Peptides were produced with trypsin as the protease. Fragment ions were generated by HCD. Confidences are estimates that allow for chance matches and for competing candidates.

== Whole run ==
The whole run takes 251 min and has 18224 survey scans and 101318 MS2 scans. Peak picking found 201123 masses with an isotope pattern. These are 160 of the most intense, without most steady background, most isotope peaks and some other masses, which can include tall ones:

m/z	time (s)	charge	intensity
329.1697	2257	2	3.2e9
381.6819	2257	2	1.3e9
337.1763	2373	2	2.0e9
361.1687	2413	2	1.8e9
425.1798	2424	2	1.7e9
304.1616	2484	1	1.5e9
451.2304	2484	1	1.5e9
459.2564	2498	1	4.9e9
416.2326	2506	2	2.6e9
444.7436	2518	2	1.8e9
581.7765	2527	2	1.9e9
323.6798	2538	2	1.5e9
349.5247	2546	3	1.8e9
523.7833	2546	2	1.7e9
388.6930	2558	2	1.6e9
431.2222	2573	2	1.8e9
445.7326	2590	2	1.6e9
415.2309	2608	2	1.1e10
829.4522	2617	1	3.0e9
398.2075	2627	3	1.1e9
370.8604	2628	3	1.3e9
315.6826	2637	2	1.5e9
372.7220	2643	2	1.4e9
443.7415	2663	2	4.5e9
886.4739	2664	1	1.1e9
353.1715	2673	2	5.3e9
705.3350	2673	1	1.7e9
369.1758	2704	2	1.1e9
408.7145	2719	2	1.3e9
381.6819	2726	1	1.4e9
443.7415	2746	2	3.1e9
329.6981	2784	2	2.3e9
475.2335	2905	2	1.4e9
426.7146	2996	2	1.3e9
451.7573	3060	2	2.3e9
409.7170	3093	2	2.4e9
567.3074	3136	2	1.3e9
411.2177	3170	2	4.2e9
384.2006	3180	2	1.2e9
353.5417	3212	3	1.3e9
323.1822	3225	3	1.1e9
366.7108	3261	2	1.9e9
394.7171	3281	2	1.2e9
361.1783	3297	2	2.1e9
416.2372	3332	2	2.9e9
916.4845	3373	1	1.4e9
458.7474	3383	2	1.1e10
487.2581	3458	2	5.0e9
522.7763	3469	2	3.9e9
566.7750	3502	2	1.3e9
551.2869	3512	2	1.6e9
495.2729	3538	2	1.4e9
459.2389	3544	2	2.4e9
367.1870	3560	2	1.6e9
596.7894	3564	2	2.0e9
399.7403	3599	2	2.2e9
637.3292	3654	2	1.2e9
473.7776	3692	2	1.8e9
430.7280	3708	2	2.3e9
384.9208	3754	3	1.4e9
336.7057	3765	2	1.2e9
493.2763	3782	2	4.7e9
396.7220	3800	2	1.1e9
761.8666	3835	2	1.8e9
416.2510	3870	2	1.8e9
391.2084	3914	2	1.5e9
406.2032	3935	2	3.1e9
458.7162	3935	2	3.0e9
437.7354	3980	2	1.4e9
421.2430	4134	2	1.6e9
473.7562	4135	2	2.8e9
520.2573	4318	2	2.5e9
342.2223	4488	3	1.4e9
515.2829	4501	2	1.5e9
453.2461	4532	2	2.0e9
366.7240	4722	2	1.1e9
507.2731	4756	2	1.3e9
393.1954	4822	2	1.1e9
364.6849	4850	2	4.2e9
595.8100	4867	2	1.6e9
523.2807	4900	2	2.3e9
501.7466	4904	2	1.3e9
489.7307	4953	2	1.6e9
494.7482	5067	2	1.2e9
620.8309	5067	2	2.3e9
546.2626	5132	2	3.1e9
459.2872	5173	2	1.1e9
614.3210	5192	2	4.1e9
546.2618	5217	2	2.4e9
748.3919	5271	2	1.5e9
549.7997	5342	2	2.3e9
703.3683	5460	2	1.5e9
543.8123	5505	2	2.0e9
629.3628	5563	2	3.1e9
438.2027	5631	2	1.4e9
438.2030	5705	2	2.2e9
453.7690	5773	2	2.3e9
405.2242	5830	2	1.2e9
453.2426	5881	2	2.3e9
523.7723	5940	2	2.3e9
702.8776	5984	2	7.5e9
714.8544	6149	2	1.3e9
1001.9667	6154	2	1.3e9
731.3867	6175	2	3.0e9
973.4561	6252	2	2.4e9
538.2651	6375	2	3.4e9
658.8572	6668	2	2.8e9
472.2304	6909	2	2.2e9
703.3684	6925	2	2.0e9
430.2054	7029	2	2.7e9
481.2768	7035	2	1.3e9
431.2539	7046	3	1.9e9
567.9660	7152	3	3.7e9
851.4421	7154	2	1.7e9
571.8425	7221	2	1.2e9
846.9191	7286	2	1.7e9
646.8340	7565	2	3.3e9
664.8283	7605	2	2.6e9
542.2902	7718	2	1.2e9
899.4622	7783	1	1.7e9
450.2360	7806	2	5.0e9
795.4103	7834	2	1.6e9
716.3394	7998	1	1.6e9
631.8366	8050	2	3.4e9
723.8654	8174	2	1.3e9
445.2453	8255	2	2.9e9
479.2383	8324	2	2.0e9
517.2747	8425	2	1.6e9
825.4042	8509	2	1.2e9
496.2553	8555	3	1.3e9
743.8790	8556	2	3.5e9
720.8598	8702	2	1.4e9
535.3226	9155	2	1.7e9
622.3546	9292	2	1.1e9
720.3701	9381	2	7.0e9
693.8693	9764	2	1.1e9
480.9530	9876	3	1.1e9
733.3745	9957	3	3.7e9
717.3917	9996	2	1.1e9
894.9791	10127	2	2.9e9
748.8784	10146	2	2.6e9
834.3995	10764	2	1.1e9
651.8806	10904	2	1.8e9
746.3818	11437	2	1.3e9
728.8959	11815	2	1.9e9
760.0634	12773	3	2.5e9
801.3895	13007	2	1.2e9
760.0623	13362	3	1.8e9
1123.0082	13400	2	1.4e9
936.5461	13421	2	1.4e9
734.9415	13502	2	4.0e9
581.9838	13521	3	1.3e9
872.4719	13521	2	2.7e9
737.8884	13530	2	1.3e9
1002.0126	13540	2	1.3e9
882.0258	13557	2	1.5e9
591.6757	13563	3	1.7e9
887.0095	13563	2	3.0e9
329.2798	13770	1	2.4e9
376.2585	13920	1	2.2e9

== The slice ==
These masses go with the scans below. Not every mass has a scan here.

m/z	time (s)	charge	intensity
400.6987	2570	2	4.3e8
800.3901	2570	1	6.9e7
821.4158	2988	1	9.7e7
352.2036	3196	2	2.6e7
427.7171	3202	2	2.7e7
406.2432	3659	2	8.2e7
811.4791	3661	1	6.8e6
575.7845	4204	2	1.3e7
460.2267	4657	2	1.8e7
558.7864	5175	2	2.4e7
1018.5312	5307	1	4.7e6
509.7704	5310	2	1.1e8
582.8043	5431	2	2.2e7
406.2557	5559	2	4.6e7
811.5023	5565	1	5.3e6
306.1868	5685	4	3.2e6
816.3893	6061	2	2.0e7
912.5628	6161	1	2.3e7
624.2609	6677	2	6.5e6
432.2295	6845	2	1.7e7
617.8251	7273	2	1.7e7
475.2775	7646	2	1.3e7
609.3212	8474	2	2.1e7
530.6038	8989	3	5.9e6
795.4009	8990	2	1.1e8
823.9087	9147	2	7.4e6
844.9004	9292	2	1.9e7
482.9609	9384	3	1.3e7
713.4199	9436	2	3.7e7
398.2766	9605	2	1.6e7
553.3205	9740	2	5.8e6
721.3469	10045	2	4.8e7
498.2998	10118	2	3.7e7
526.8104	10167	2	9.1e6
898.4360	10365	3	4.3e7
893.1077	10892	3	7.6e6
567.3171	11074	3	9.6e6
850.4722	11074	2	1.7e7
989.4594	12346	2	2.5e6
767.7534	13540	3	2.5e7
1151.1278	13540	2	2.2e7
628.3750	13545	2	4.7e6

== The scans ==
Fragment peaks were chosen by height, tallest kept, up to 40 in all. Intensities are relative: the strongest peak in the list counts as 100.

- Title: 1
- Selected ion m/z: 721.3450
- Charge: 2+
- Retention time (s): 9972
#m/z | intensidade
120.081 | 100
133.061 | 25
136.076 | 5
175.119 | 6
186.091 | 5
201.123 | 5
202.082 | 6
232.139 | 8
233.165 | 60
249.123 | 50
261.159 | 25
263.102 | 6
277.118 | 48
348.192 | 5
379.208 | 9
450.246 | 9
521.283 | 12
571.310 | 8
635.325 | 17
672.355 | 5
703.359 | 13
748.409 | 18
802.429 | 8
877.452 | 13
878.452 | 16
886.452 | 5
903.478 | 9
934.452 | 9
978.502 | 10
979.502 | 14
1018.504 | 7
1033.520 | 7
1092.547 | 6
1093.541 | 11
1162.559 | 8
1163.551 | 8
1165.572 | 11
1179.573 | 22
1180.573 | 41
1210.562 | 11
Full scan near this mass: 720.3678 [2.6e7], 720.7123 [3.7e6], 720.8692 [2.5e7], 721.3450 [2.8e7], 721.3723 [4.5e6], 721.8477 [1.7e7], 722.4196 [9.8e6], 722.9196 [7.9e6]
Candidate peptides: not identified

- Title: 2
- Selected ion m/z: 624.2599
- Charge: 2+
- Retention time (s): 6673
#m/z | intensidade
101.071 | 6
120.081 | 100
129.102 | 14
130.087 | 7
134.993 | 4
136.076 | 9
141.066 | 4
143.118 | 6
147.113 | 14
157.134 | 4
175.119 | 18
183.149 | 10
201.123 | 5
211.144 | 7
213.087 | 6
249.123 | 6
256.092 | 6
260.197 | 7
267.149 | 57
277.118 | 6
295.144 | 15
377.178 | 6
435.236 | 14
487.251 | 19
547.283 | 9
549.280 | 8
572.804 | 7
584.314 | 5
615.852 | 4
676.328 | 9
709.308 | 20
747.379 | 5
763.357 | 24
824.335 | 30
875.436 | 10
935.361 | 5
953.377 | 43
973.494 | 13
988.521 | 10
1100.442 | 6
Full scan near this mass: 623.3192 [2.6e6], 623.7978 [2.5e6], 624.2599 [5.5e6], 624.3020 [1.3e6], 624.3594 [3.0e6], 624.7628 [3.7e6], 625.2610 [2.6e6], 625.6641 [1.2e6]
Candidate peptides:
1) FFEN[Deamidated]C[Carbamidomethyl]NPYR (confidence 99%)
Peak labels: 175.119 = y1, 435.236 = y3, 549.280 = y4, 709.308 = y5, 824.335 = y6, 953.377 = y7, 1100.442 = y8, 295.144 = b2, 935.361 = y7-H2O, 267.149 = a2, 249.123 = int(FE-CO), 277.118 = int(FE), 120.081 = imm. F, 136.076 = imm. Y

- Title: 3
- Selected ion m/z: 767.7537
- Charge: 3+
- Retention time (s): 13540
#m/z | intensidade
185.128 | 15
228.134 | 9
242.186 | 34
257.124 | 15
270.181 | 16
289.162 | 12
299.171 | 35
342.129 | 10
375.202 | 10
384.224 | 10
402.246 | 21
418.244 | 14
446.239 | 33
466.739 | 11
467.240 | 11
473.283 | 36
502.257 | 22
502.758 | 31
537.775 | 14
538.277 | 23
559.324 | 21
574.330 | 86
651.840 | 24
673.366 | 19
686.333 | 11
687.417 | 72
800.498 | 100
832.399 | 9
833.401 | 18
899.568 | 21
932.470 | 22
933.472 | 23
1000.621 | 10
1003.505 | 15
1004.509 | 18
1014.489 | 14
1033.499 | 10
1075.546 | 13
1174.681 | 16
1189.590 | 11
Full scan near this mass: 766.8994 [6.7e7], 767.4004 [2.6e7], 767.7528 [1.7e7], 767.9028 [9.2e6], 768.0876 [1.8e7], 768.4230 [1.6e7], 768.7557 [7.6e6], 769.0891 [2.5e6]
Candidate peptides:
1) ALNFINPEEISSTVVLTALNR (confidence 99%)
Peak labels: 289.162 = y2, 402.246 = y3, 473.283 = y4, 574.330 = y5, 687.417 = y6, 185.128 = b2, 299.171 = b3, 446.239 = b4, 559.324 = b5, 673.366 = b6, 418.244 = a4, 375.202 = int(LNF)

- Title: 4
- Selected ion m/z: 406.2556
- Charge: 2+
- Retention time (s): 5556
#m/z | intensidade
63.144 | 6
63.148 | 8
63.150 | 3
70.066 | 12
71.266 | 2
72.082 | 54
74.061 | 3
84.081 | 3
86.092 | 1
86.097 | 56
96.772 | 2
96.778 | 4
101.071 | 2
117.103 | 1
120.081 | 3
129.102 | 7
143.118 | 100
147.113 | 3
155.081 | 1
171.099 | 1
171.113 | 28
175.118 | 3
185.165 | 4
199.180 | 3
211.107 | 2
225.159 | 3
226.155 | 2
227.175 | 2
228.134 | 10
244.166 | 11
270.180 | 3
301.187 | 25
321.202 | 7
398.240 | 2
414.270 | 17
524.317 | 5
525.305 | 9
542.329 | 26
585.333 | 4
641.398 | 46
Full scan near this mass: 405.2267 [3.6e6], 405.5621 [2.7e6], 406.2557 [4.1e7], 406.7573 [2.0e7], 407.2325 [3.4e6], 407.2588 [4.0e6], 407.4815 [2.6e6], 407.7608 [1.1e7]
Candidate peptides:
1) GLVQLGPK (confidence 99%)
Peak labels: 147.113 = y1, 244.166 = y2, 301.187 = y3, 414.270 = y4, 542.329 = y5, 641.398 = y6, 321.202 = y6^2, 171.113 = b2, 270.180 = b3, 398.240 = b4, 129.102 = y1-H2O, 226.155 = y2-H2O, 525.305 = y5-NH3, 143.118 = a2, 155.081 = int(GP), 228.134 = int(VQ), 70.066 = imm. P, 72.082 = imm. V, 84.081 = imm. K-NH3, 86.097 = imm. L/I, 101.071 = imm. Q

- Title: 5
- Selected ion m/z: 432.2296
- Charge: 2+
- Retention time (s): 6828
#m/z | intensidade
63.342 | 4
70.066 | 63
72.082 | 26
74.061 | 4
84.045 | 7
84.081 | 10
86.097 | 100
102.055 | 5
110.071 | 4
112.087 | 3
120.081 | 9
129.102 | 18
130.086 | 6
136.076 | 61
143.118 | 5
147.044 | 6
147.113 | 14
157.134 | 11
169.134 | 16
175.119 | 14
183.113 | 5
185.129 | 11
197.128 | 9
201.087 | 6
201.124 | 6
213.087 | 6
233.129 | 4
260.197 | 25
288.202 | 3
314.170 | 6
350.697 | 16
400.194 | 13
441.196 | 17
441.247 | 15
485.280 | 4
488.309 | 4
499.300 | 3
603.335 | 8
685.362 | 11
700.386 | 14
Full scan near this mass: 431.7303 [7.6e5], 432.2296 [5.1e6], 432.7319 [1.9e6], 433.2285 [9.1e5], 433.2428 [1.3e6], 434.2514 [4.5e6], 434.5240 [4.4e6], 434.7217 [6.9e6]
Candidate peptides:
1) YPDLDIK (confidence 99%)
Peak labels: 147.113 = y1, 260.197 = y2, 488.309 = y4, 603.335 = y5, 700.386 = y6, 350.697 = y6^2, 129.102 = y1-H2O, 130.086 = y1-NH3, 233.129 = a2, 213.087 = int(PD), 441.196 = int(PDLD), 70.066 = imm. P, 84.081 = imm. K-NH3, 86.097 = imm. L/I, 136.076 = imm. Y

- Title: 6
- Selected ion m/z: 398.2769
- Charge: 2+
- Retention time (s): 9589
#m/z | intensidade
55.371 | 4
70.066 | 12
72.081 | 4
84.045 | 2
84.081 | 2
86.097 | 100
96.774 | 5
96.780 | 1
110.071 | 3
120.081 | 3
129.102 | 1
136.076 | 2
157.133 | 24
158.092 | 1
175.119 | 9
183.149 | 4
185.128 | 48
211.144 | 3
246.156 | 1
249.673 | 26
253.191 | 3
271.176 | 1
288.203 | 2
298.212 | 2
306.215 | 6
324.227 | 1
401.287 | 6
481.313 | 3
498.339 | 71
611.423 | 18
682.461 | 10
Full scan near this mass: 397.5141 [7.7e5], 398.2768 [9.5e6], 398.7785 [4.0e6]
Candidate peptides:
1) LALPLLR (confidence 90%)
Peak labels: 175.119 = y1, 288.203 = y2, 401.287 = y3, 498.339 = y4, 249.673 = y4^2, 611.423 = y5, 306.215 = y5^2, 682.461 = y6, 185.128 = b2, 298.212 = b3, 158.092 = y1-NH3, 271.176 = y2-NH3, 481.313 = y4-NH3, 157.133 = a2, 183.149 = int(LP-CO), 211.144 = int(LP), 324.227 = int(LPL), 70.066 = imm. P, 86.097 = imm. L/I

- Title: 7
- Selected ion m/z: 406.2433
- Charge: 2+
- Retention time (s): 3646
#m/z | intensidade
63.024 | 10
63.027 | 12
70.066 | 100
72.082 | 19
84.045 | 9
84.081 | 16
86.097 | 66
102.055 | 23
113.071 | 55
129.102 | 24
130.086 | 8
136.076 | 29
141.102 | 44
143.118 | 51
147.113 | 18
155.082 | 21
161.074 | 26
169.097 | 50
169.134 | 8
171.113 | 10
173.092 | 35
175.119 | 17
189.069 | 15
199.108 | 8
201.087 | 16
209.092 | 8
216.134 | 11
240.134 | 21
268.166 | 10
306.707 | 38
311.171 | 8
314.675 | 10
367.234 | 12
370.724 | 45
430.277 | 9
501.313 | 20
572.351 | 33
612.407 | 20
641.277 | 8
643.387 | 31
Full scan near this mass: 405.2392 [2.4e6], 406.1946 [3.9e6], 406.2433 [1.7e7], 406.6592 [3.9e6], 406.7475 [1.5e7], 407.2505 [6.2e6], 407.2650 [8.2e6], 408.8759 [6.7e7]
Candidate peptides:
1) PAAAAALAR (confidence 99%)
Peak labels: 175.119 = y1, 430.277 = y4, 501.313 = y5, 572.351 = y6, 643.387 = y7, 169.097 = b2, 240.134 = b3, 311.171 = b4, 141.102 = a2, 70.066 = imm. P, 86.097 = imm. L/I

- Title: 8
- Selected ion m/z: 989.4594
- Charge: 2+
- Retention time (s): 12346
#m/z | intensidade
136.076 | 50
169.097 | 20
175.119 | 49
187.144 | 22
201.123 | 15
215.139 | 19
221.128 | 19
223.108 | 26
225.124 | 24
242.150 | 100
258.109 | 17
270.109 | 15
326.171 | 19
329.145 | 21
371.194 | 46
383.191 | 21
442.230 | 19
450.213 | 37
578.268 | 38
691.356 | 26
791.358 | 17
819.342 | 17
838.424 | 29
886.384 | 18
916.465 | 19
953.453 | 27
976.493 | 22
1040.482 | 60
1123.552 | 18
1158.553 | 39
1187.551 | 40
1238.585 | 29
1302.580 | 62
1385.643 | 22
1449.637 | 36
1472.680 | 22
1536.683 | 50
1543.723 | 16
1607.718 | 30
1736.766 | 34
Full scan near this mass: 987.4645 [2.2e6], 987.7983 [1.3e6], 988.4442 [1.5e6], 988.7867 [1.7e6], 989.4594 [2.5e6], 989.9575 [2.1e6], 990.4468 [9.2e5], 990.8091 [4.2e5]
Candidate peptides: no confident match

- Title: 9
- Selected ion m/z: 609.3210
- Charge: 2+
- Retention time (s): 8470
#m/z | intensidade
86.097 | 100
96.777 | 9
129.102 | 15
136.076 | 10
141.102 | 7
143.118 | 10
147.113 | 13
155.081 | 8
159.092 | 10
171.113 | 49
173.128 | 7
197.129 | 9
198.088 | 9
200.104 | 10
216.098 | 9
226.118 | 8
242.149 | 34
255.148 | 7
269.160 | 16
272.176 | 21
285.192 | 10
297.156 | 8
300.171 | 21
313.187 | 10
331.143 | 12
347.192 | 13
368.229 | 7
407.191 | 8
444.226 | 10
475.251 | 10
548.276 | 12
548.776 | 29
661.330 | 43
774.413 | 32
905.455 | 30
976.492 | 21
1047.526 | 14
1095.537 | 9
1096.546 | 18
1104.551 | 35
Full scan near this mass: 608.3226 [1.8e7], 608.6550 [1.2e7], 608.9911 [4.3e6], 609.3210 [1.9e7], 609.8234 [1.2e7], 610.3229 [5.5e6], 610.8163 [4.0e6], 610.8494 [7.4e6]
Candidate peptides:
1) IGAAMIWQAEK (confidence 99%)
Peak labels: 147.113 = y1, 347.192 = y3, 475.251 = y4, 661.330 = y5, 774.413 = y6, 905.455 = y7, 976.492 = y8, 1047.526 = y9, 1104.551 = y10, 171.113 = b2, 242.149 = b3, 313.187 = b4, 444.226 = b5, 129.102 = y1-H2O, 143.118 = a2, 285.192 = a4, 200.104 = int(QA), 272.176 = int(IW-CO), 300.171 = int(IW), 331.143 = int(GAAM), 86.097 = imm. L/I, 159.092 = imm. W

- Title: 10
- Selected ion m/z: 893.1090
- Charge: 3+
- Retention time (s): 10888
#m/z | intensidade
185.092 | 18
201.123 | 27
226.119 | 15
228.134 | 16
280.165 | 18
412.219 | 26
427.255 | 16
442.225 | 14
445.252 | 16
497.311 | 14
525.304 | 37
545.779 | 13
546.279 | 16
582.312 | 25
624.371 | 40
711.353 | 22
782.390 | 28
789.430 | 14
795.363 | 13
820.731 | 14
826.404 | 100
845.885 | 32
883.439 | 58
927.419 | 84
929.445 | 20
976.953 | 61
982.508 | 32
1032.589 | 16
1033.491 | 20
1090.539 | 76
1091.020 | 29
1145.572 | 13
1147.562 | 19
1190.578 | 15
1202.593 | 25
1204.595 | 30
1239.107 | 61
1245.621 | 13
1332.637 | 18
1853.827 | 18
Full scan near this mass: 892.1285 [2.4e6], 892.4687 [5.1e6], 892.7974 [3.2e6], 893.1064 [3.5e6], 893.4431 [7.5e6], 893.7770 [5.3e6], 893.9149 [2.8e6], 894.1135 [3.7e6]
Candidate peptides:
1) TVPSLNLVYTEEEGYVTAEHAQAR (confidence 99%)
Peak labels: 445.252 = y4, 582.312 = y5, 711.353 = y6, 782.390 = y7, 883.439 = y8, 442.225 = y8^2, 982.508 = y9, 1145.572 = y10, 1202.593 = y11, 795.363 = y14^2, 845.885 = y15^2, 1853.827 = y16, 927.419 = y16^2, 976.953 = y17^2, 1033.491 = y18^2, 1190.578 = y21^2, 1239.107 = y22^2, 826.404 = y22^3, 201.123 = b2, 280.165 = b3-H2O, 185.092 = int(PS), 228.134 = int(LN), 412.219 = int(PSLN), 525.304 = int(PSLNL), 624.371 = int(PSLNLV)

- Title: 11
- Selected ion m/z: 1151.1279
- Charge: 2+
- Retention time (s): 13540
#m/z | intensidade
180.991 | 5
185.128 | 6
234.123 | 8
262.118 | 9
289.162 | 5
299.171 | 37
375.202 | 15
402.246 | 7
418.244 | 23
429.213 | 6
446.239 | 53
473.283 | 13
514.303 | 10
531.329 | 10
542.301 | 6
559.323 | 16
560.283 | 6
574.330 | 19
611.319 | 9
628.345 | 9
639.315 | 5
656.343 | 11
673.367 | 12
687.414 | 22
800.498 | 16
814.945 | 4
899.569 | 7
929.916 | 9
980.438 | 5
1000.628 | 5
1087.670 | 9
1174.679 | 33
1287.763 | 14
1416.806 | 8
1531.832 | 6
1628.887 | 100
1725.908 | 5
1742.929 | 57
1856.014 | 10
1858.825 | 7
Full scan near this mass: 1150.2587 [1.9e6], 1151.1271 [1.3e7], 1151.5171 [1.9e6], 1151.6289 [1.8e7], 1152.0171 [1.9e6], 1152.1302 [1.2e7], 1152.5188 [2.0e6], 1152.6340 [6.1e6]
Same neutral mass as scan 3, in a different charge state and at about the same time. The peaks in common include scan 3's b4, b5, b6, y2, y3, y4, y5 and y6.
Candidate peptides:
1) ALNFINPEEISSTVVLTALNR (confidence 99%)
Peak labels: 289.162 = y2, 402.246 = y3, 473.283 = y4, 574.330 = y5, 687.414 = y6, 1531.832 = y14, 1628.887 = y15, 814.945 = y15^2, 1742.929 = y16, 1856.014 = y17, 185.128 = b2, 299.171 = b3, 446.239 = b4, 559.323 = b5, 673.367 = b6, 1725.908 = y16-NH3, 429.213 = b4-NH3, 542.301 = b5-NH3, 656.343 = b6-NH3, 418.244 = a4, 531.329 = a5, 234.123 = int(NF-CO), 262.118 = int(NF), 375.202 = int(LNF)

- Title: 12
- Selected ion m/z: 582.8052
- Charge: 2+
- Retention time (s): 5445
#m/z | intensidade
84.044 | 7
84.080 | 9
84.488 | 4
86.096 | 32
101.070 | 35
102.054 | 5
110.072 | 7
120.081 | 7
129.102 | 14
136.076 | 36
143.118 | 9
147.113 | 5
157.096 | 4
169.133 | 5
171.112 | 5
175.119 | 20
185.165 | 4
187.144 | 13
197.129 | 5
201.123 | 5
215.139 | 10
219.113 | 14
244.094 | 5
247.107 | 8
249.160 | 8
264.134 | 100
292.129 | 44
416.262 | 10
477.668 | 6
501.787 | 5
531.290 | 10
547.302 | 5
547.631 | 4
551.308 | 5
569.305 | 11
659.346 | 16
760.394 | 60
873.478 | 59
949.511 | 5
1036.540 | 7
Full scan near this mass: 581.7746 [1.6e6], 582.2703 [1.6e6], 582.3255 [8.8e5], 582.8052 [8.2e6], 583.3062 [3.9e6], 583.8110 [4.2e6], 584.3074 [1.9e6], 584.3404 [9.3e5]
Candidate peptides:
1) [Carbamidomethyl]-AYITQDQIR (confidence 80%)
Peak labels: 175.119 = y1, 416.262 = y3, 531.290 = y4, 659.346 = y5, 760.394 = y6, 873.478 = y7, 1036.540 = y8, 292.129 = b2, 101.070 = a1, 264.134 = a2, 187.144 = int(IT-CO), 197.129 = int(IT-H2O), 215.139 = int(IT), 244.094 = int(QD), 84.044 = imm. Q-NH3, 86.096 = imm. L/I, 136.076 = imm. Y

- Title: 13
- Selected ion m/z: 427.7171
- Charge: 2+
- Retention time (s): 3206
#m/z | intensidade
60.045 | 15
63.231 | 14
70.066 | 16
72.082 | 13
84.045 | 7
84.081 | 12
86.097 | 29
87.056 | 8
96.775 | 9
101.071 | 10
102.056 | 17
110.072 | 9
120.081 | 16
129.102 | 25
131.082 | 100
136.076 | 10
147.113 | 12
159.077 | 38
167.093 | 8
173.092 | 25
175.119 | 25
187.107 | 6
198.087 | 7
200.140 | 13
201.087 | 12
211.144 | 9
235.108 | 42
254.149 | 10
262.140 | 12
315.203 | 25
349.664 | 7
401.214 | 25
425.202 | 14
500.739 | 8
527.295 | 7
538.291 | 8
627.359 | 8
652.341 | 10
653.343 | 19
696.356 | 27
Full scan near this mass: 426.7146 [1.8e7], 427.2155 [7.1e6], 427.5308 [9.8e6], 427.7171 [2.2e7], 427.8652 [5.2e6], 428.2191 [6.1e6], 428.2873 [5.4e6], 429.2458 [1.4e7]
Candidate peptides:
1) SAGTLYDK (confidence 99%)
Peak labels: 147.113 = y1, 262.140 = y2, 425.202 = y3, 538.291 = y4, 696.356 = y6, 159.077 = b2, 129.102 = y1-H2O, 198.087 = b3-H2O, 60.045 = a1, 131.082 = a2, 84.081 = imm. K-NH3, 86.097 = imm. L/I, 136.076 = imm. Y

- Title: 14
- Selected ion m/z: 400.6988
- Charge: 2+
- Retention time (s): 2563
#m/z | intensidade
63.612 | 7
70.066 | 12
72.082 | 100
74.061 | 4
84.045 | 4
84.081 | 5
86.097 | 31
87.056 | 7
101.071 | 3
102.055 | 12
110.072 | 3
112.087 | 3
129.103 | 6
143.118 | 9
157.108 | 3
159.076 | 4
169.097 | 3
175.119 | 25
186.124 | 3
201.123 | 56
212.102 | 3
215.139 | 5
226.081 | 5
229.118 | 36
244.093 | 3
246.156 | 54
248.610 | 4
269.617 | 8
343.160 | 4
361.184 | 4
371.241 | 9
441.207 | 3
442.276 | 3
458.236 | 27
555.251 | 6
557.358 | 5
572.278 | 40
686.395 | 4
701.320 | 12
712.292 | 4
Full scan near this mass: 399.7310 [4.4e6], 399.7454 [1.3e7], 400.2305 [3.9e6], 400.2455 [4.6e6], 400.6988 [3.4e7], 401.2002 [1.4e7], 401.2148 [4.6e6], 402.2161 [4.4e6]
Candidate peptides:
1) VENPDAR (confidence 99%)
Peak labels: 175.119 = y1, 246.156 = y2, 361.184 = y3, 458.236 = y4, 572.278 = y5, 701.320 = y6, 229.118 = b2, 343.160 = b3, 157.108 = y1-H2O, 441.207 = y4-NH3, 201.123 = a2, 212.102 = int(NP), 226.081 = int(EN-H2O), 244.093 = int(EN), 70.066 = imm. P, 72.082 = imm. V, 84.045 = imm. E-H2O, 87.056 = imm. N, 102.055 = imm. E, 112.087 = imm. R-NH3

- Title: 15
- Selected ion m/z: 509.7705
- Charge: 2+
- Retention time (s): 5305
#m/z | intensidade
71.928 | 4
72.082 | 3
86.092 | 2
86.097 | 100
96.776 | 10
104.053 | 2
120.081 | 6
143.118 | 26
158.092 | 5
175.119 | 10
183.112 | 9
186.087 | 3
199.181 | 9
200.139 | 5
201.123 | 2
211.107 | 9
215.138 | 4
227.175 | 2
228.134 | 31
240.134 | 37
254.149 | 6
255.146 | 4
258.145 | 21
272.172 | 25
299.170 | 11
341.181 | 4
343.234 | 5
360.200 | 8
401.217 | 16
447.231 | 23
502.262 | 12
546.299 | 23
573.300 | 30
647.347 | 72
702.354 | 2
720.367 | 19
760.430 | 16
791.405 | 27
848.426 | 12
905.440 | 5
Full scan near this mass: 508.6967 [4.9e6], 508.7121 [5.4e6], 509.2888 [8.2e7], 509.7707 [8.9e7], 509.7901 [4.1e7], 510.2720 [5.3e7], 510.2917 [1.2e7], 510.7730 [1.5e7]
Candidate peptides:
1) LNAFATEPR (confidence 99%)
Peak labels: 175.119 = y1, 272.172 = y2, 401.217 = y3, 502.262 = y4, 573.300 = y5, 720.367 = y6, 791.405 = y7, 905.440 = y8, 228.134 = b2, 299.170 = b3, 158.092 = y1-NH3, 255.146 = y2-NH3, 702.354 = y6-H2O, 211.107 = b2-NH3, 200.139 = a2, 186.087 = int(NA), 86.097 = imm. L/I, 120.081 = imm. F

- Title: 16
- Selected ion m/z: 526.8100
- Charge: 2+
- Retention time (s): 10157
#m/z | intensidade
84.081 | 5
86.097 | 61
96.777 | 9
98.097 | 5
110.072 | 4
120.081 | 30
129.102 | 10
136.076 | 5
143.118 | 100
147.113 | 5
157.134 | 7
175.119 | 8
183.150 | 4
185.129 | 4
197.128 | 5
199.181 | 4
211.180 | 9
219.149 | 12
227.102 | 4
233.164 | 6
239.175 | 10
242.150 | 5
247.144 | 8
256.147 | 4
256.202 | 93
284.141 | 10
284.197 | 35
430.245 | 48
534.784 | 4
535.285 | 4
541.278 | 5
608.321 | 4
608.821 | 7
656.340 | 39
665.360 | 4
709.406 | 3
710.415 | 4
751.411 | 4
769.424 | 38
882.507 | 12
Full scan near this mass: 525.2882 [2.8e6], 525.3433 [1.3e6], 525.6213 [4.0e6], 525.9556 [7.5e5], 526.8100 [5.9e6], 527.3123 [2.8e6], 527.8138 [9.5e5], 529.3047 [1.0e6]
Candidate peptides:
1) [Carbamidomethyl]-LLLPEPWK (confidence 85%)
Peak labels: 147.113 = y1, 430.245 = y3, 656.340 = y5, 769.424 = y6, 882.507 = y7, 284.197 = b2, 129.102 = y1-H2O, 541.278 = y4-H2O, 751.411 = y6-H2O, 143.118 = a1, 256.202 = a2, 227.102 = int(PE), 256.147 = int(PW-CO), 284.141 = int(PW), 84.081 = imm. K-NH3, 86.097 = imm. L/I

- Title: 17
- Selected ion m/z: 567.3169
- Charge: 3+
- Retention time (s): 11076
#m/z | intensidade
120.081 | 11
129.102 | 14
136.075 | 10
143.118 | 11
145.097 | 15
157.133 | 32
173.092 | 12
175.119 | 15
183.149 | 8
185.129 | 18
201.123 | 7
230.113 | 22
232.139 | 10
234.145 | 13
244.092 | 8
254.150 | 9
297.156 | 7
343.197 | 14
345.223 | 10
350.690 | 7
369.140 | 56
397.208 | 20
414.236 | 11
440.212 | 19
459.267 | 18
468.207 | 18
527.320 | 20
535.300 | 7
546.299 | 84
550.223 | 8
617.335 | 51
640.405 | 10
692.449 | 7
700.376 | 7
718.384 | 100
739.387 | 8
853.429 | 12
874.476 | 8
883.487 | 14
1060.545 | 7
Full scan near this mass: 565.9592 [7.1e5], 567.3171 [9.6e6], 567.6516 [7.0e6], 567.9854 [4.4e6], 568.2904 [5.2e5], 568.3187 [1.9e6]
Candidate peptides:
1) AITQLIADGVTASNLGR (confidence 99%)
Peak labels: 175.119 = y1, 232.139 = y2, 345.223 = y3, 459.267 = y4, 546.299 = y5, 617.335 = y6, 718.384 = y7, 874.476 = y9, 1060.545 = y11, 185.129 = b2, 414.236 = b4, 527.320 = b5, 640.405 = b6, 883.487 = b9, 700.376 = y7-H2O, 350.690 = y7-H2O^2, 397.208 = b4-NH3, 157.133 = a2, 145.097 = int(TA-CO), 173.092 = int(TA), 201.123 = int(VT), 230.113 = int(TQ), 244.092 = int(ADG), 343.197 = int(ITQ)

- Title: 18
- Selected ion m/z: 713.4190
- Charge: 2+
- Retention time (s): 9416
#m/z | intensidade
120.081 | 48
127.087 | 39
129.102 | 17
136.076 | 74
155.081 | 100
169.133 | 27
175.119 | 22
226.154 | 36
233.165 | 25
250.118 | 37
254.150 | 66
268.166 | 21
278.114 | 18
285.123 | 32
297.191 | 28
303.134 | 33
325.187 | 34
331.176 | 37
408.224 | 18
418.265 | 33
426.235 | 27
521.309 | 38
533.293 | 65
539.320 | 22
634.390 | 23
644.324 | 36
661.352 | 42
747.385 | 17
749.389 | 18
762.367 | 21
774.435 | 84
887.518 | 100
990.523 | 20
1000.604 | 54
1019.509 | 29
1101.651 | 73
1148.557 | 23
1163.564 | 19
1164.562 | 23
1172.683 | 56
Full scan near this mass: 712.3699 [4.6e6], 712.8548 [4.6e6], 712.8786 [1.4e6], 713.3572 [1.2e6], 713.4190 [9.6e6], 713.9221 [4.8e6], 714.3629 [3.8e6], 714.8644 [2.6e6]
Candidate peptides:
1) GPVATLLIQN[Deamidated]GTLK (confidence 99%)
Peak labels: 418.265 = y4, 533.293 = y5, 661.352 = y6, 774.435 = y7, 887.518 = y8, 1000.604 = y9, 1101.651 = y10, 1172.683 = y11, 155.081 = b2, 254.150 = b3, 325.187 = b4, 426.235 = b5, 539.320 = b6, 129.102 = y1-H2O, 644.324 = y6-NH3, 408.224 = b5-H2O, 521.309 = b6-H2O, 634.390 = b7-H2O, 127.087 = a2, 226.154 = a3, 297.191 = a4, 268.166 = int(PVA)

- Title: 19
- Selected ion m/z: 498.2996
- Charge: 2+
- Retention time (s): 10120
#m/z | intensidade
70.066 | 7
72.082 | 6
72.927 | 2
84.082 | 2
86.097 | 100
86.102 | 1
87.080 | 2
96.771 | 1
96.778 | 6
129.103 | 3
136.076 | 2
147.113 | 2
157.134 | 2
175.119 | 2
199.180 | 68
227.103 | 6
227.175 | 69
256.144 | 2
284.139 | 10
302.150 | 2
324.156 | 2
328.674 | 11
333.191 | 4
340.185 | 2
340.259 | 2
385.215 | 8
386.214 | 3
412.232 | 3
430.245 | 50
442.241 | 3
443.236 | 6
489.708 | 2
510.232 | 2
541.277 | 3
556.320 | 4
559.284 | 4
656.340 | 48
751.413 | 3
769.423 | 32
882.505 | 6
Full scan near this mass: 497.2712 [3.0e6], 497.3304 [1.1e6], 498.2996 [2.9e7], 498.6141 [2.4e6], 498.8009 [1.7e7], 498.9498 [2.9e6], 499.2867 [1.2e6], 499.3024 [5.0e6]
Against scan 16, the neutral mass is about 57.02 Da lighter. The peaks in common include scan 16's y1, y3, y5, y6 and y7. Shifted by that mass: that scan's b2 to 227.175.
Candidate peptides:
1) LLLPEPWK (confidence 99%)
Peak labels: 147.113 = y1, 333.191 = y2, 430.245 = y3, 559.284 = y4, 656.340 = y5, 328.674 = y5^2, 769.423 = y6, 385.215 = y6^2, 882.505 = y7, 227.175 = b2, 340.259 = b3, 129.103 = y1-H2O, 412.232 = y3-H2O, 541.277 = y4-H2O, 751.413 = y6-H2O, 199.180 = a2, 227.103 = int(PE), 256.144 = int(PW-CO), 284.139 = int(PW), 324.156 = int(PEP), 340.185 = int(LPE), 510.232 = int(PEPW), 70.066 = imm. P, 84.082 = imm. K-NH3, 86.097 = imm. L/I

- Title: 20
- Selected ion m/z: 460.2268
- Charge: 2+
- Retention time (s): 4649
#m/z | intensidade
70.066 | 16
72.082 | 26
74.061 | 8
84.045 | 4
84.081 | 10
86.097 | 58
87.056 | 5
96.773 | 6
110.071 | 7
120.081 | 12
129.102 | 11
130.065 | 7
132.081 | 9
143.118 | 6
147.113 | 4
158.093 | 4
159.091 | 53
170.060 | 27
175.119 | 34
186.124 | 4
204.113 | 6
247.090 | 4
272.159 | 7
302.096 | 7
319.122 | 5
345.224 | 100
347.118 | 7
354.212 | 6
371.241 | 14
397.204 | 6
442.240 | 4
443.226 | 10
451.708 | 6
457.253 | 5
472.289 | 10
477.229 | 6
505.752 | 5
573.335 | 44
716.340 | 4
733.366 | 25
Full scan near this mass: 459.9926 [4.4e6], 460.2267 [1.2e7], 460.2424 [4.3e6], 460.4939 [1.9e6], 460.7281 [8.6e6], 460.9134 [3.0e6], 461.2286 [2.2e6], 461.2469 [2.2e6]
Candidate peptides:
1) WC[Carbamidomethyl]TTPVR (confidence 99%)
Peak labels: 175.119 = y1, 371.241 = y3, 472.289 = y4, 573.335 = y5, 733.366 = y6, 347.118 = b2, 158.093 = y1-NH3, 354.212 = y3-NH3, 716.340 = y6-NH3, 319.122 = a2, 70.066 = imm. P, 72.082 = imm. V, 74.061 = imm. T, 159.091 = imm. W

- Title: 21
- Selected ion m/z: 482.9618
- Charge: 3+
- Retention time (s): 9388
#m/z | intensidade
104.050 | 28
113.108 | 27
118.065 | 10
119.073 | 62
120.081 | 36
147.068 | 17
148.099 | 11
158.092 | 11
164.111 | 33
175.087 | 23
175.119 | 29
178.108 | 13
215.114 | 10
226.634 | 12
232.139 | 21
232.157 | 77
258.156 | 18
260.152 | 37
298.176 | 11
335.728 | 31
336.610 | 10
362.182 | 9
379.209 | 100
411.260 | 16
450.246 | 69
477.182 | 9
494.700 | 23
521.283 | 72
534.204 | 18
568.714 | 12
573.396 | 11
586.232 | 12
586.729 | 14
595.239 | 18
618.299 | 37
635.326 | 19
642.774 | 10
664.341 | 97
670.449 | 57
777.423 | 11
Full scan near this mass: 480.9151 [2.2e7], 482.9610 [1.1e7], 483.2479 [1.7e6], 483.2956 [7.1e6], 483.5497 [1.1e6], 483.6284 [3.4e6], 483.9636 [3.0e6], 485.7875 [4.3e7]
Candidate peptides:
1) RTPPPDLPSLLLK (confidence 99%)
Peak labels: 573.396 = y5, 670.449 = y6, 335.728 = y6^2, 258.156 = b2, 178.108 = b3^2, 226.634 = b4^2, 664.341 = b6, 777.423 = b7, 298.176 = int(LPS), 411.260 = int(LPSL)

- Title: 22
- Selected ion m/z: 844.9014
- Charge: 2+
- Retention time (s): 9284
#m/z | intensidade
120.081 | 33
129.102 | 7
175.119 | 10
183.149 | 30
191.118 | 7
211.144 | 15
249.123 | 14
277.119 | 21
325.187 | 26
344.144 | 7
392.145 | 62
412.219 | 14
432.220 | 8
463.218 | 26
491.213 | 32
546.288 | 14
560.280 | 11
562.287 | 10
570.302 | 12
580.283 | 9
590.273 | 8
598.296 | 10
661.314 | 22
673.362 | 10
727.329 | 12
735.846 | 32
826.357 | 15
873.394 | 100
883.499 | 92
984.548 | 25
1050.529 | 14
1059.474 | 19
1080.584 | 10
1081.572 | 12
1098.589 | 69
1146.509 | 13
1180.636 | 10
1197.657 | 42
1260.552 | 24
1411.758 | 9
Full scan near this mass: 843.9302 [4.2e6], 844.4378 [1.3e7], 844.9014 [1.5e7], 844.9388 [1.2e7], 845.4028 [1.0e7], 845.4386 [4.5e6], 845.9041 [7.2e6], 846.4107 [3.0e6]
Candidate peptides:
1) FAPLNSWPDN[Deamidated]GNLDK (confidence 98%)
Peak labels: 546.288 = y5, 661.314 = y6, 873.394 = y8, 1059.474 = y9, 1146.509 = y10, 1260.552 = y11, 735.846 = y13^2, 129.102 = y1-H2O, 727.329 = y13-NH3^2, 191.118 = a2, 325.187 = int(PLN), 412.219 = int(PLNS), 598.296 = int(PLNSW), 120.081 = imm. F

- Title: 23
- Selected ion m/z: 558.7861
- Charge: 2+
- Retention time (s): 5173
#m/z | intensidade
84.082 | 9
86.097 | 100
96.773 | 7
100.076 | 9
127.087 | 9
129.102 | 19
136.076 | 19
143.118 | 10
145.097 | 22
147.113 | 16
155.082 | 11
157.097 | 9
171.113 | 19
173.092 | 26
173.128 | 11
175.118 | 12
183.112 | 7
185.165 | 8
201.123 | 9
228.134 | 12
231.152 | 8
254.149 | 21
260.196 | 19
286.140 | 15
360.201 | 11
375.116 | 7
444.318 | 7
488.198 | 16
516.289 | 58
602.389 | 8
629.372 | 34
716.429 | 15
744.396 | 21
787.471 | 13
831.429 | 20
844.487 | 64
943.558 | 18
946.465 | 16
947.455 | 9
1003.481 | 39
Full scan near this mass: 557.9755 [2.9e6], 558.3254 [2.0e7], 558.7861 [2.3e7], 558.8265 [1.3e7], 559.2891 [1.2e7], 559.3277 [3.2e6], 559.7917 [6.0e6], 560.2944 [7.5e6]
Candidate peptides:
1) LGDSDLGVNAR (confidence 99%)
Peak labels: 175.118 = y1, 360.201 = y3, 516.289 = y5, 629.372 = y6, 744.396 = y7, 831.429 = y8, 946.465 = y9, 1003.481 = y10, 171.113 = b2, 286.140 = b3, 488.198 = b5, 143.118 = a2, 129.102 = int(GV-CO), 157.097 = int(GV), 375.116 = int(GDSD), 86.097 = imm. L/I

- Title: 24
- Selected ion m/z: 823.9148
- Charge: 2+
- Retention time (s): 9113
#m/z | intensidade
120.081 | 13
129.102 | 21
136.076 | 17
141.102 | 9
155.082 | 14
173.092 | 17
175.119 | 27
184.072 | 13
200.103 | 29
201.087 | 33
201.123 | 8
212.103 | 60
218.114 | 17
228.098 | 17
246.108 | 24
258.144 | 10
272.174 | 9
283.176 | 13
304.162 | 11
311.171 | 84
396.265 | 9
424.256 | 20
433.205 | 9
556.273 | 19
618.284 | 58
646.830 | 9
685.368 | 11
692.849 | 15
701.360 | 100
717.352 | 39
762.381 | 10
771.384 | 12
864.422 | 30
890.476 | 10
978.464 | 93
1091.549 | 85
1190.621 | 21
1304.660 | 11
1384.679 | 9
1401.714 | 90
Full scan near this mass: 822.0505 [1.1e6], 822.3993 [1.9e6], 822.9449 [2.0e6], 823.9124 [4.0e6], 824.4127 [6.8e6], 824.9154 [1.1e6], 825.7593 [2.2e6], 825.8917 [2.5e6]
Candidate peptides:
1) [Carbamidomethyl]-STPNVINFVGQEER (confidence 65%)
Peak labels: 175.119 = y1, 304.162 = y2, 433.205 = y3, 618.284 = y5, 717.352 = y6, 864.422 = y7, 978.464 = y8, 1091.549 = y9, 1190.621 = y10, 1304.660 = y11, 1401.714 = y12, 701.360 = y12^2, 246.108 = b2, 556.273 = b5, 1384.679 = y12-NH3, 692.849 = y12-NH3^2, 228.098 = b2-H2O, 218.114 = a2, 212.103 = int(PN), 311.171 = int(PNV), 424.256 = int(PNVI), 685.368 = int(PNVINF), 120.081 = imm. F

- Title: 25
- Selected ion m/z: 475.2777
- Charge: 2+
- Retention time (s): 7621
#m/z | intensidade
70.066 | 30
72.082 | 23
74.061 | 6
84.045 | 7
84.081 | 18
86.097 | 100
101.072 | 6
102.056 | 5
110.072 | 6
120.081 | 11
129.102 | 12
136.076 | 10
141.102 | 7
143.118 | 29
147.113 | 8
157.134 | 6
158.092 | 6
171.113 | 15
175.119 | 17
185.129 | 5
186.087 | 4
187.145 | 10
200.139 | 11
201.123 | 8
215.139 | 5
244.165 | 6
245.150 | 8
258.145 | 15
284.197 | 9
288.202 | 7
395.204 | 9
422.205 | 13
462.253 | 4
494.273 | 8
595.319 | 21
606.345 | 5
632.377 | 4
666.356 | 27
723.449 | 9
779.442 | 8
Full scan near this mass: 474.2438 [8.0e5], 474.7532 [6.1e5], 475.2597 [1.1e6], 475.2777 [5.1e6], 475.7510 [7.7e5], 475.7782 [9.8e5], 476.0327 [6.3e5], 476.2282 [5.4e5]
Candidate peptides:
1) GLLATVYGR (confidence 99%)
Peak labels: 175.119 = y1, 395.204 = y3, 494.273 = y4, 595.319 = y5, 666.356 = y6, 779.442 = y7, 171.113 = b2, 284.197 = b3, 158.092 = y1-NH3, 143.118 = a2, 157.134 = int(LA-CO), 185.129 = int(LA), 201.123 = int(TV), 72.082 = imm. V, 74.061 = imm. T, 86.097 = imm. L/I, 136.076 = imm. Y

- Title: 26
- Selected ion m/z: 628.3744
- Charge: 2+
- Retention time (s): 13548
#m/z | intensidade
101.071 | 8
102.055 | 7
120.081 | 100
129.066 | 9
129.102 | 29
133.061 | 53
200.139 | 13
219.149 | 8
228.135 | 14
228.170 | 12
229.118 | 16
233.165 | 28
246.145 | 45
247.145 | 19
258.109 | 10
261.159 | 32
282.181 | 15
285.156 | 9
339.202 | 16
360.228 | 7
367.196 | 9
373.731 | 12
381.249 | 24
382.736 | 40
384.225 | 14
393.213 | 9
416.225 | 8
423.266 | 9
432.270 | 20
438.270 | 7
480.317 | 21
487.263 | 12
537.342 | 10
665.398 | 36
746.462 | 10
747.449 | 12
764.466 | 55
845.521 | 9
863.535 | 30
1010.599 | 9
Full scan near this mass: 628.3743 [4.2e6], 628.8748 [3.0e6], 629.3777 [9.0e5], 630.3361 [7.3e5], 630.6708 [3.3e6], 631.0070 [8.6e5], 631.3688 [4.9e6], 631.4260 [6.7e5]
Candidate peptides:
1) QVGVPALVVFLN (confidence 99%)
Peak labels: 133.061 = y1, 246.145 = y2, 393.213 = y3, 228.135 = b2, 285.156 = b3, 384.225 = b4, 665.398 = b7, 764.466 = b8, 863.535 = b9, 1010.599 = b10, 229.118 = y2-NH3, 367.196 = b4-NH3, 746.462 = b8-H2O, 845.521 = b9-H2O, 101.071 = a1, 200.139 = a2, 219.149 = int(VF-CO), 233.165 = int(FL-CO), 247.145 = int(VF), 261.159 = int(FL), 282.181 = int(PAL), 360.228 = int(VFL), 381.249 = int(VPAL), 480.317 = int(PALVV), 120.081 = imm. F

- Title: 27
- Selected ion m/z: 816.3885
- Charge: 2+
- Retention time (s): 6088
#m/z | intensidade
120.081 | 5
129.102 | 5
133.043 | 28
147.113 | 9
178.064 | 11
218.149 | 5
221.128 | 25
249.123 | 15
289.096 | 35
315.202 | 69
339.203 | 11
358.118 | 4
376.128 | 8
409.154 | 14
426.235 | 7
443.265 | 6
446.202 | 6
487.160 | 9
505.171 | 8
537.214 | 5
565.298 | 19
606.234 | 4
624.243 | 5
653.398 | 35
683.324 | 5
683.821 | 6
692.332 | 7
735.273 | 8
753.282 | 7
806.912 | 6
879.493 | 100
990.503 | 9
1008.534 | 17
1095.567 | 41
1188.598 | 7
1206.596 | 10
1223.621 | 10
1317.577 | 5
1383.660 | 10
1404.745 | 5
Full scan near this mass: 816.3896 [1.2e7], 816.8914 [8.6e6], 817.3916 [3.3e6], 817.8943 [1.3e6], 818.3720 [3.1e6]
Candidate peptides:
1) TFC[Carbamidomethyl]QN[Deamidated]EPTPLQPAK (confidence 90%)
Peak labels: 147.113 = y1, 218.149 = y2, 315.202 = y3, 443.265 = y4, 653.398 = y6, 1095.567 = y10, 1223.621 = y11, 1383.660 = y12, 692.332 = y12^2, 249.123 = b2, 409.154 = b3, 537.214 = b4, 1317.577 = b11, 129.102 = y1-H2O, 426.235 = y4-NH3, 1206.596 = y11-NH3, 683.324 = y12-H2O^2, 683.821 = y12-NH3^2, 221.128 = a2, 289.096 = int(C[Carbamidomethyl]Q), 339.203 = int(PLQ), 120.081 = imm. F, 133.043 = imm. C(cam)

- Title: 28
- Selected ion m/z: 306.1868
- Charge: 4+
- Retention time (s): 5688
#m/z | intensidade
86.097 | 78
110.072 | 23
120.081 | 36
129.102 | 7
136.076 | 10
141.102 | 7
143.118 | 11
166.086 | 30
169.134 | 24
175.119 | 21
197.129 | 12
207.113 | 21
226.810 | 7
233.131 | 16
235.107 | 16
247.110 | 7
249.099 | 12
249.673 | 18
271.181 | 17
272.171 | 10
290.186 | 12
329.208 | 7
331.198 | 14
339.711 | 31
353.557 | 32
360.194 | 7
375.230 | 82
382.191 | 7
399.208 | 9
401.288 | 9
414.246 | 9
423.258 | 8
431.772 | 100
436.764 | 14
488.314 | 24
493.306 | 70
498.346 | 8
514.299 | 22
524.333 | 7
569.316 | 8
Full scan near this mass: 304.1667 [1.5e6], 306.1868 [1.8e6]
Candidate peptides:
1) VM[Oxidation]LLAHLRPR (confidence 99%)
Peak labels: 175.119 = y1, 272.171 = y2, 271.181 = y4^2, 339.711 = y5^2, 226.810 = y5^3, 375.230 = y6^2, 431.772 = y7^2, 488.314 = y8^2, 247.110 = b2, 360.194 = b3, 524.333 = y4-NH3, 331.198 = y5-NH3^2, 423.258 = y7-NH3^2, 290.186 = precursor-CH4SO^4, 86.097 = imm. L/I, 110.072 = imm. H

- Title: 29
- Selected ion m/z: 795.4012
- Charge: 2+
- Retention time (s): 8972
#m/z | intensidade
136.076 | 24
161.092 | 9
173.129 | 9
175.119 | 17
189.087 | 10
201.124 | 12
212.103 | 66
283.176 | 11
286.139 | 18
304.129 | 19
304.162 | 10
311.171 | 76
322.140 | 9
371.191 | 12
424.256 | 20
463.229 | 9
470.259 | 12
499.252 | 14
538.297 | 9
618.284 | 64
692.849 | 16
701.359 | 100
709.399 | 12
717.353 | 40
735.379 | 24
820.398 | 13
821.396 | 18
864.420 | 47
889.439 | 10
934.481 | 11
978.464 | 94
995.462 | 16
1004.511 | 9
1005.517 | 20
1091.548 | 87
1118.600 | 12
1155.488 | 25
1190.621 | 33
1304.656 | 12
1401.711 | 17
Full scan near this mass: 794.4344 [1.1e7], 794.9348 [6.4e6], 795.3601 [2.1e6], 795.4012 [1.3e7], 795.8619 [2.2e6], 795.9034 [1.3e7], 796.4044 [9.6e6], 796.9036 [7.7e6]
Candidate peptides:
1) STPNVINFVGQEER (confidence 99%)
Peak labels: 175.119 = y1, 304.162 = y2, 618.284 = y5, 717.353 = y6, 864.420 = y7, 978.464 = y8, 1091.548 = y9, 1190.621 = y10, 1304.656 = y11, 1401.711 = y12, 701.359 = y12^2, 189.087 = b2, 286.139 = b3, 499.252 = b5, 692.849 = y12-NH3^2, 161.092 = a2, 212.103 = int(PN), 311.171 = int(PNV), 424.256 = int(PNVI), 538.297 = int(PNVIN)

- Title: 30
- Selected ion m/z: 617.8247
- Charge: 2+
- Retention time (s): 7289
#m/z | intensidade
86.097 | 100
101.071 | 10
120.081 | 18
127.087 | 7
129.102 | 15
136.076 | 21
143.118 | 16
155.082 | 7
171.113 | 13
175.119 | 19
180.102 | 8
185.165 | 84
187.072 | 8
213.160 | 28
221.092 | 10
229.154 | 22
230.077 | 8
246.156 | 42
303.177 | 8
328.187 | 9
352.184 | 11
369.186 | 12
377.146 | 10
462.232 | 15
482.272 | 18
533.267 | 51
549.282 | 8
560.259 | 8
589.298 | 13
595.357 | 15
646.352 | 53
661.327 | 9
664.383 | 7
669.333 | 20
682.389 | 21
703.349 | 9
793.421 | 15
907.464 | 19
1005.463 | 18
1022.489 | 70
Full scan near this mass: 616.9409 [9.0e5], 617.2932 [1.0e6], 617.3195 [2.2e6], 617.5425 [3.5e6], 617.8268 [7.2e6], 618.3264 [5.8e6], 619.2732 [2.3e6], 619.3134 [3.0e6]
Candidate peptides:
1) VIDNFIATDAR (confidence 90%)
Peak labels: 175.119 = y1, 246.156 = y2, 462.232 = y4, 533.267 = y5, 646.352 = y6, 793.421 = y7, 907.464 = y8, 1022.489 = y9, 213.160 = b2, 328.187 = b3, 589.298 = b5, 1005.463 = y9-NH3, 185.165 = a2, 187.072 = int(DA), 230.077 = int(DN), 377.146 = int(DNF), 86.097 = imm. L/I, 120.081 = imm. F

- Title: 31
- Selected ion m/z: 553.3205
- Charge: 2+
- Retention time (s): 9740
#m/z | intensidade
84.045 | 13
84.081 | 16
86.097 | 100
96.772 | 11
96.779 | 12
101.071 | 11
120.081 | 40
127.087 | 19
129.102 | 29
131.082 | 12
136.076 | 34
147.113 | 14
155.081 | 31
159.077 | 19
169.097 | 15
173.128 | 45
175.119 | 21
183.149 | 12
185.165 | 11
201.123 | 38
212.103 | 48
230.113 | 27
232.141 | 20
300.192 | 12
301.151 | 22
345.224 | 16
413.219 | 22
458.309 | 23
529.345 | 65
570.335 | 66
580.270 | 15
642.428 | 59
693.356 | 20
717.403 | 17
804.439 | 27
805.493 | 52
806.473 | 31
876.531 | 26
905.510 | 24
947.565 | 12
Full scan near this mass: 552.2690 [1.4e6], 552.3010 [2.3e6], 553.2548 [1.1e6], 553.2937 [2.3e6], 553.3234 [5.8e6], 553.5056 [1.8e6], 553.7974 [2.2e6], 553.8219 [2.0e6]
Candidate peptides:
1) ASAAYLALLGR (confidence 99%)
Peak labels: 175.119 = y1, 232.141 = y2, 345.224 = y3, 458.309 = y4, 529.345 = y5, 642.428 = y6, 805.493 = y7, 876.531 = y8, 947.565 = y9, 159.077 = b2, 230.113 = b3, 301.151 = b4, 212.103 = b3-H2O, 131.082 = a2, 86.097 = imm. L/I, 136.076 = imm. Y

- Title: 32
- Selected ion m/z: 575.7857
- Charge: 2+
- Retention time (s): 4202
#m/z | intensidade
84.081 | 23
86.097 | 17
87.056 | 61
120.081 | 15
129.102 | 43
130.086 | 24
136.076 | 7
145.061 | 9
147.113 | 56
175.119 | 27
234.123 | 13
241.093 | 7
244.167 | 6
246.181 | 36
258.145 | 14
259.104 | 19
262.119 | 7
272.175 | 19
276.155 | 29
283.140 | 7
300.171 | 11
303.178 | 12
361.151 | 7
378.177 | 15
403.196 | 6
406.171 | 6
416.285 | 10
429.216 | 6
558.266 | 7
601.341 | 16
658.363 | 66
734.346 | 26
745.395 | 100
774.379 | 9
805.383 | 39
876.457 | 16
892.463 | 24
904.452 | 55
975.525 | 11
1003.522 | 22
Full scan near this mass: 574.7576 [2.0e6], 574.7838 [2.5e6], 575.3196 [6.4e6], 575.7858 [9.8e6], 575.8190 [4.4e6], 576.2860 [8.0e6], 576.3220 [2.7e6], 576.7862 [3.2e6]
Candidate peptides:
1) GSNFSGGQLQR (confidence 99%)
Peak labels: 175.119 = y1, 303.178 = y2, 601.341 = y5, 658.363 = y6, 745.395 = y7, 892.463 = y8, 145.061 = b2, 259.104 = b3, 406.171 = b4, 241.093 = b3-H2O, 378.177 = a4, 86.097 = imm. L/I, 87.056 = imm. N, 120.081 = imm. F

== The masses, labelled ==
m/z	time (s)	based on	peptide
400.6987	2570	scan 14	VENPDAR
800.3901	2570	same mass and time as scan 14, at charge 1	VENPDAR
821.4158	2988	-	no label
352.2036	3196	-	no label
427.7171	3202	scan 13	SAGTLYDK
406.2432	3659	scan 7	PAAAAALAR
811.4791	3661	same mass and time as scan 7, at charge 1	PAAAAALAR
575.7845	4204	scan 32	GSNFSGGQLQR
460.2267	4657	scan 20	WC[Carbamidomethyl]TTPVR
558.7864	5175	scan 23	LGDSDLGVNAR
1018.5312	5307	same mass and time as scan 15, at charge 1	LNAFATEPR
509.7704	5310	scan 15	LNAFATEPR
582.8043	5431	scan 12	[Carbamidomethyl]-AYITQDQIR (uncertain)
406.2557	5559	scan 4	GLVQLGPK
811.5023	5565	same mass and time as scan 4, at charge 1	GLVQLGPK
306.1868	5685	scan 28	VM[Oxidation]LLAHLRPR
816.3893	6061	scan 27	TFC[Carbamidomethyl]QN[Deamidated]EPTPLQPAK
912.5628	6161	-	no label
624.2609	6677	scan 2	FFEN[Deamidated]C[Carbamidomethyl]NPYR
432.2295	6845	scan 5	YPDLDIK
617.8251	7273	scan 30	VIDNFIATDAR
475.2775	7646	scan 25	GLLATVYGR
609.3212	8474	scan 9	IGAAMIWQAEK
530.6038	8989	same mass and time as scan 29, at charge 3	STPNVINFVGQEER
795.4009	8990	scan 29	STPNVINFVGQEER
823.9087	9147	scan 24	[Carbamidomethyl]-STPNVINFVGQEER (uncertain)
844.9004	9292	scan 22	FAPLNSWPDN[Deamidated]GNLDK
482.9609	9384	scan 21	RTPPPDLPSLLLK
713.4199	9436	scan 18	GPVATLLIQN[Deamidated]GTLK
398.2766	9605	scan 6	LALPLLR
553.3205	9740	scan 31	ASAAYLALLGR
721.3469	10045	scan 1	no label
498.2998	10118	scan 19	LLLPEPWK
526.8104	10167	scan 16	[Carbamidomethyl]-LLLPEPWK
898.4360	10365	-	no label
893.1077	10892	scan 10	TVPSLNLVYTEEEGYVTAEHAQAR
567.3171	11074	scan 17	AITQLIADGVTASNLGR
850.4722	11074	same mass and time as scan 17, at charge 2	AITQLIADGVTASNLGR
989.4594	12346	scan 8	no label
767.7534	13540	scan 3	ALNFINPEEISSTVVLTALNR
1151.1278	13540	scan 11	ALNFINPEEISSTVVLTALNR
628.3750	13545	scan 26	QVGVPALVVFLN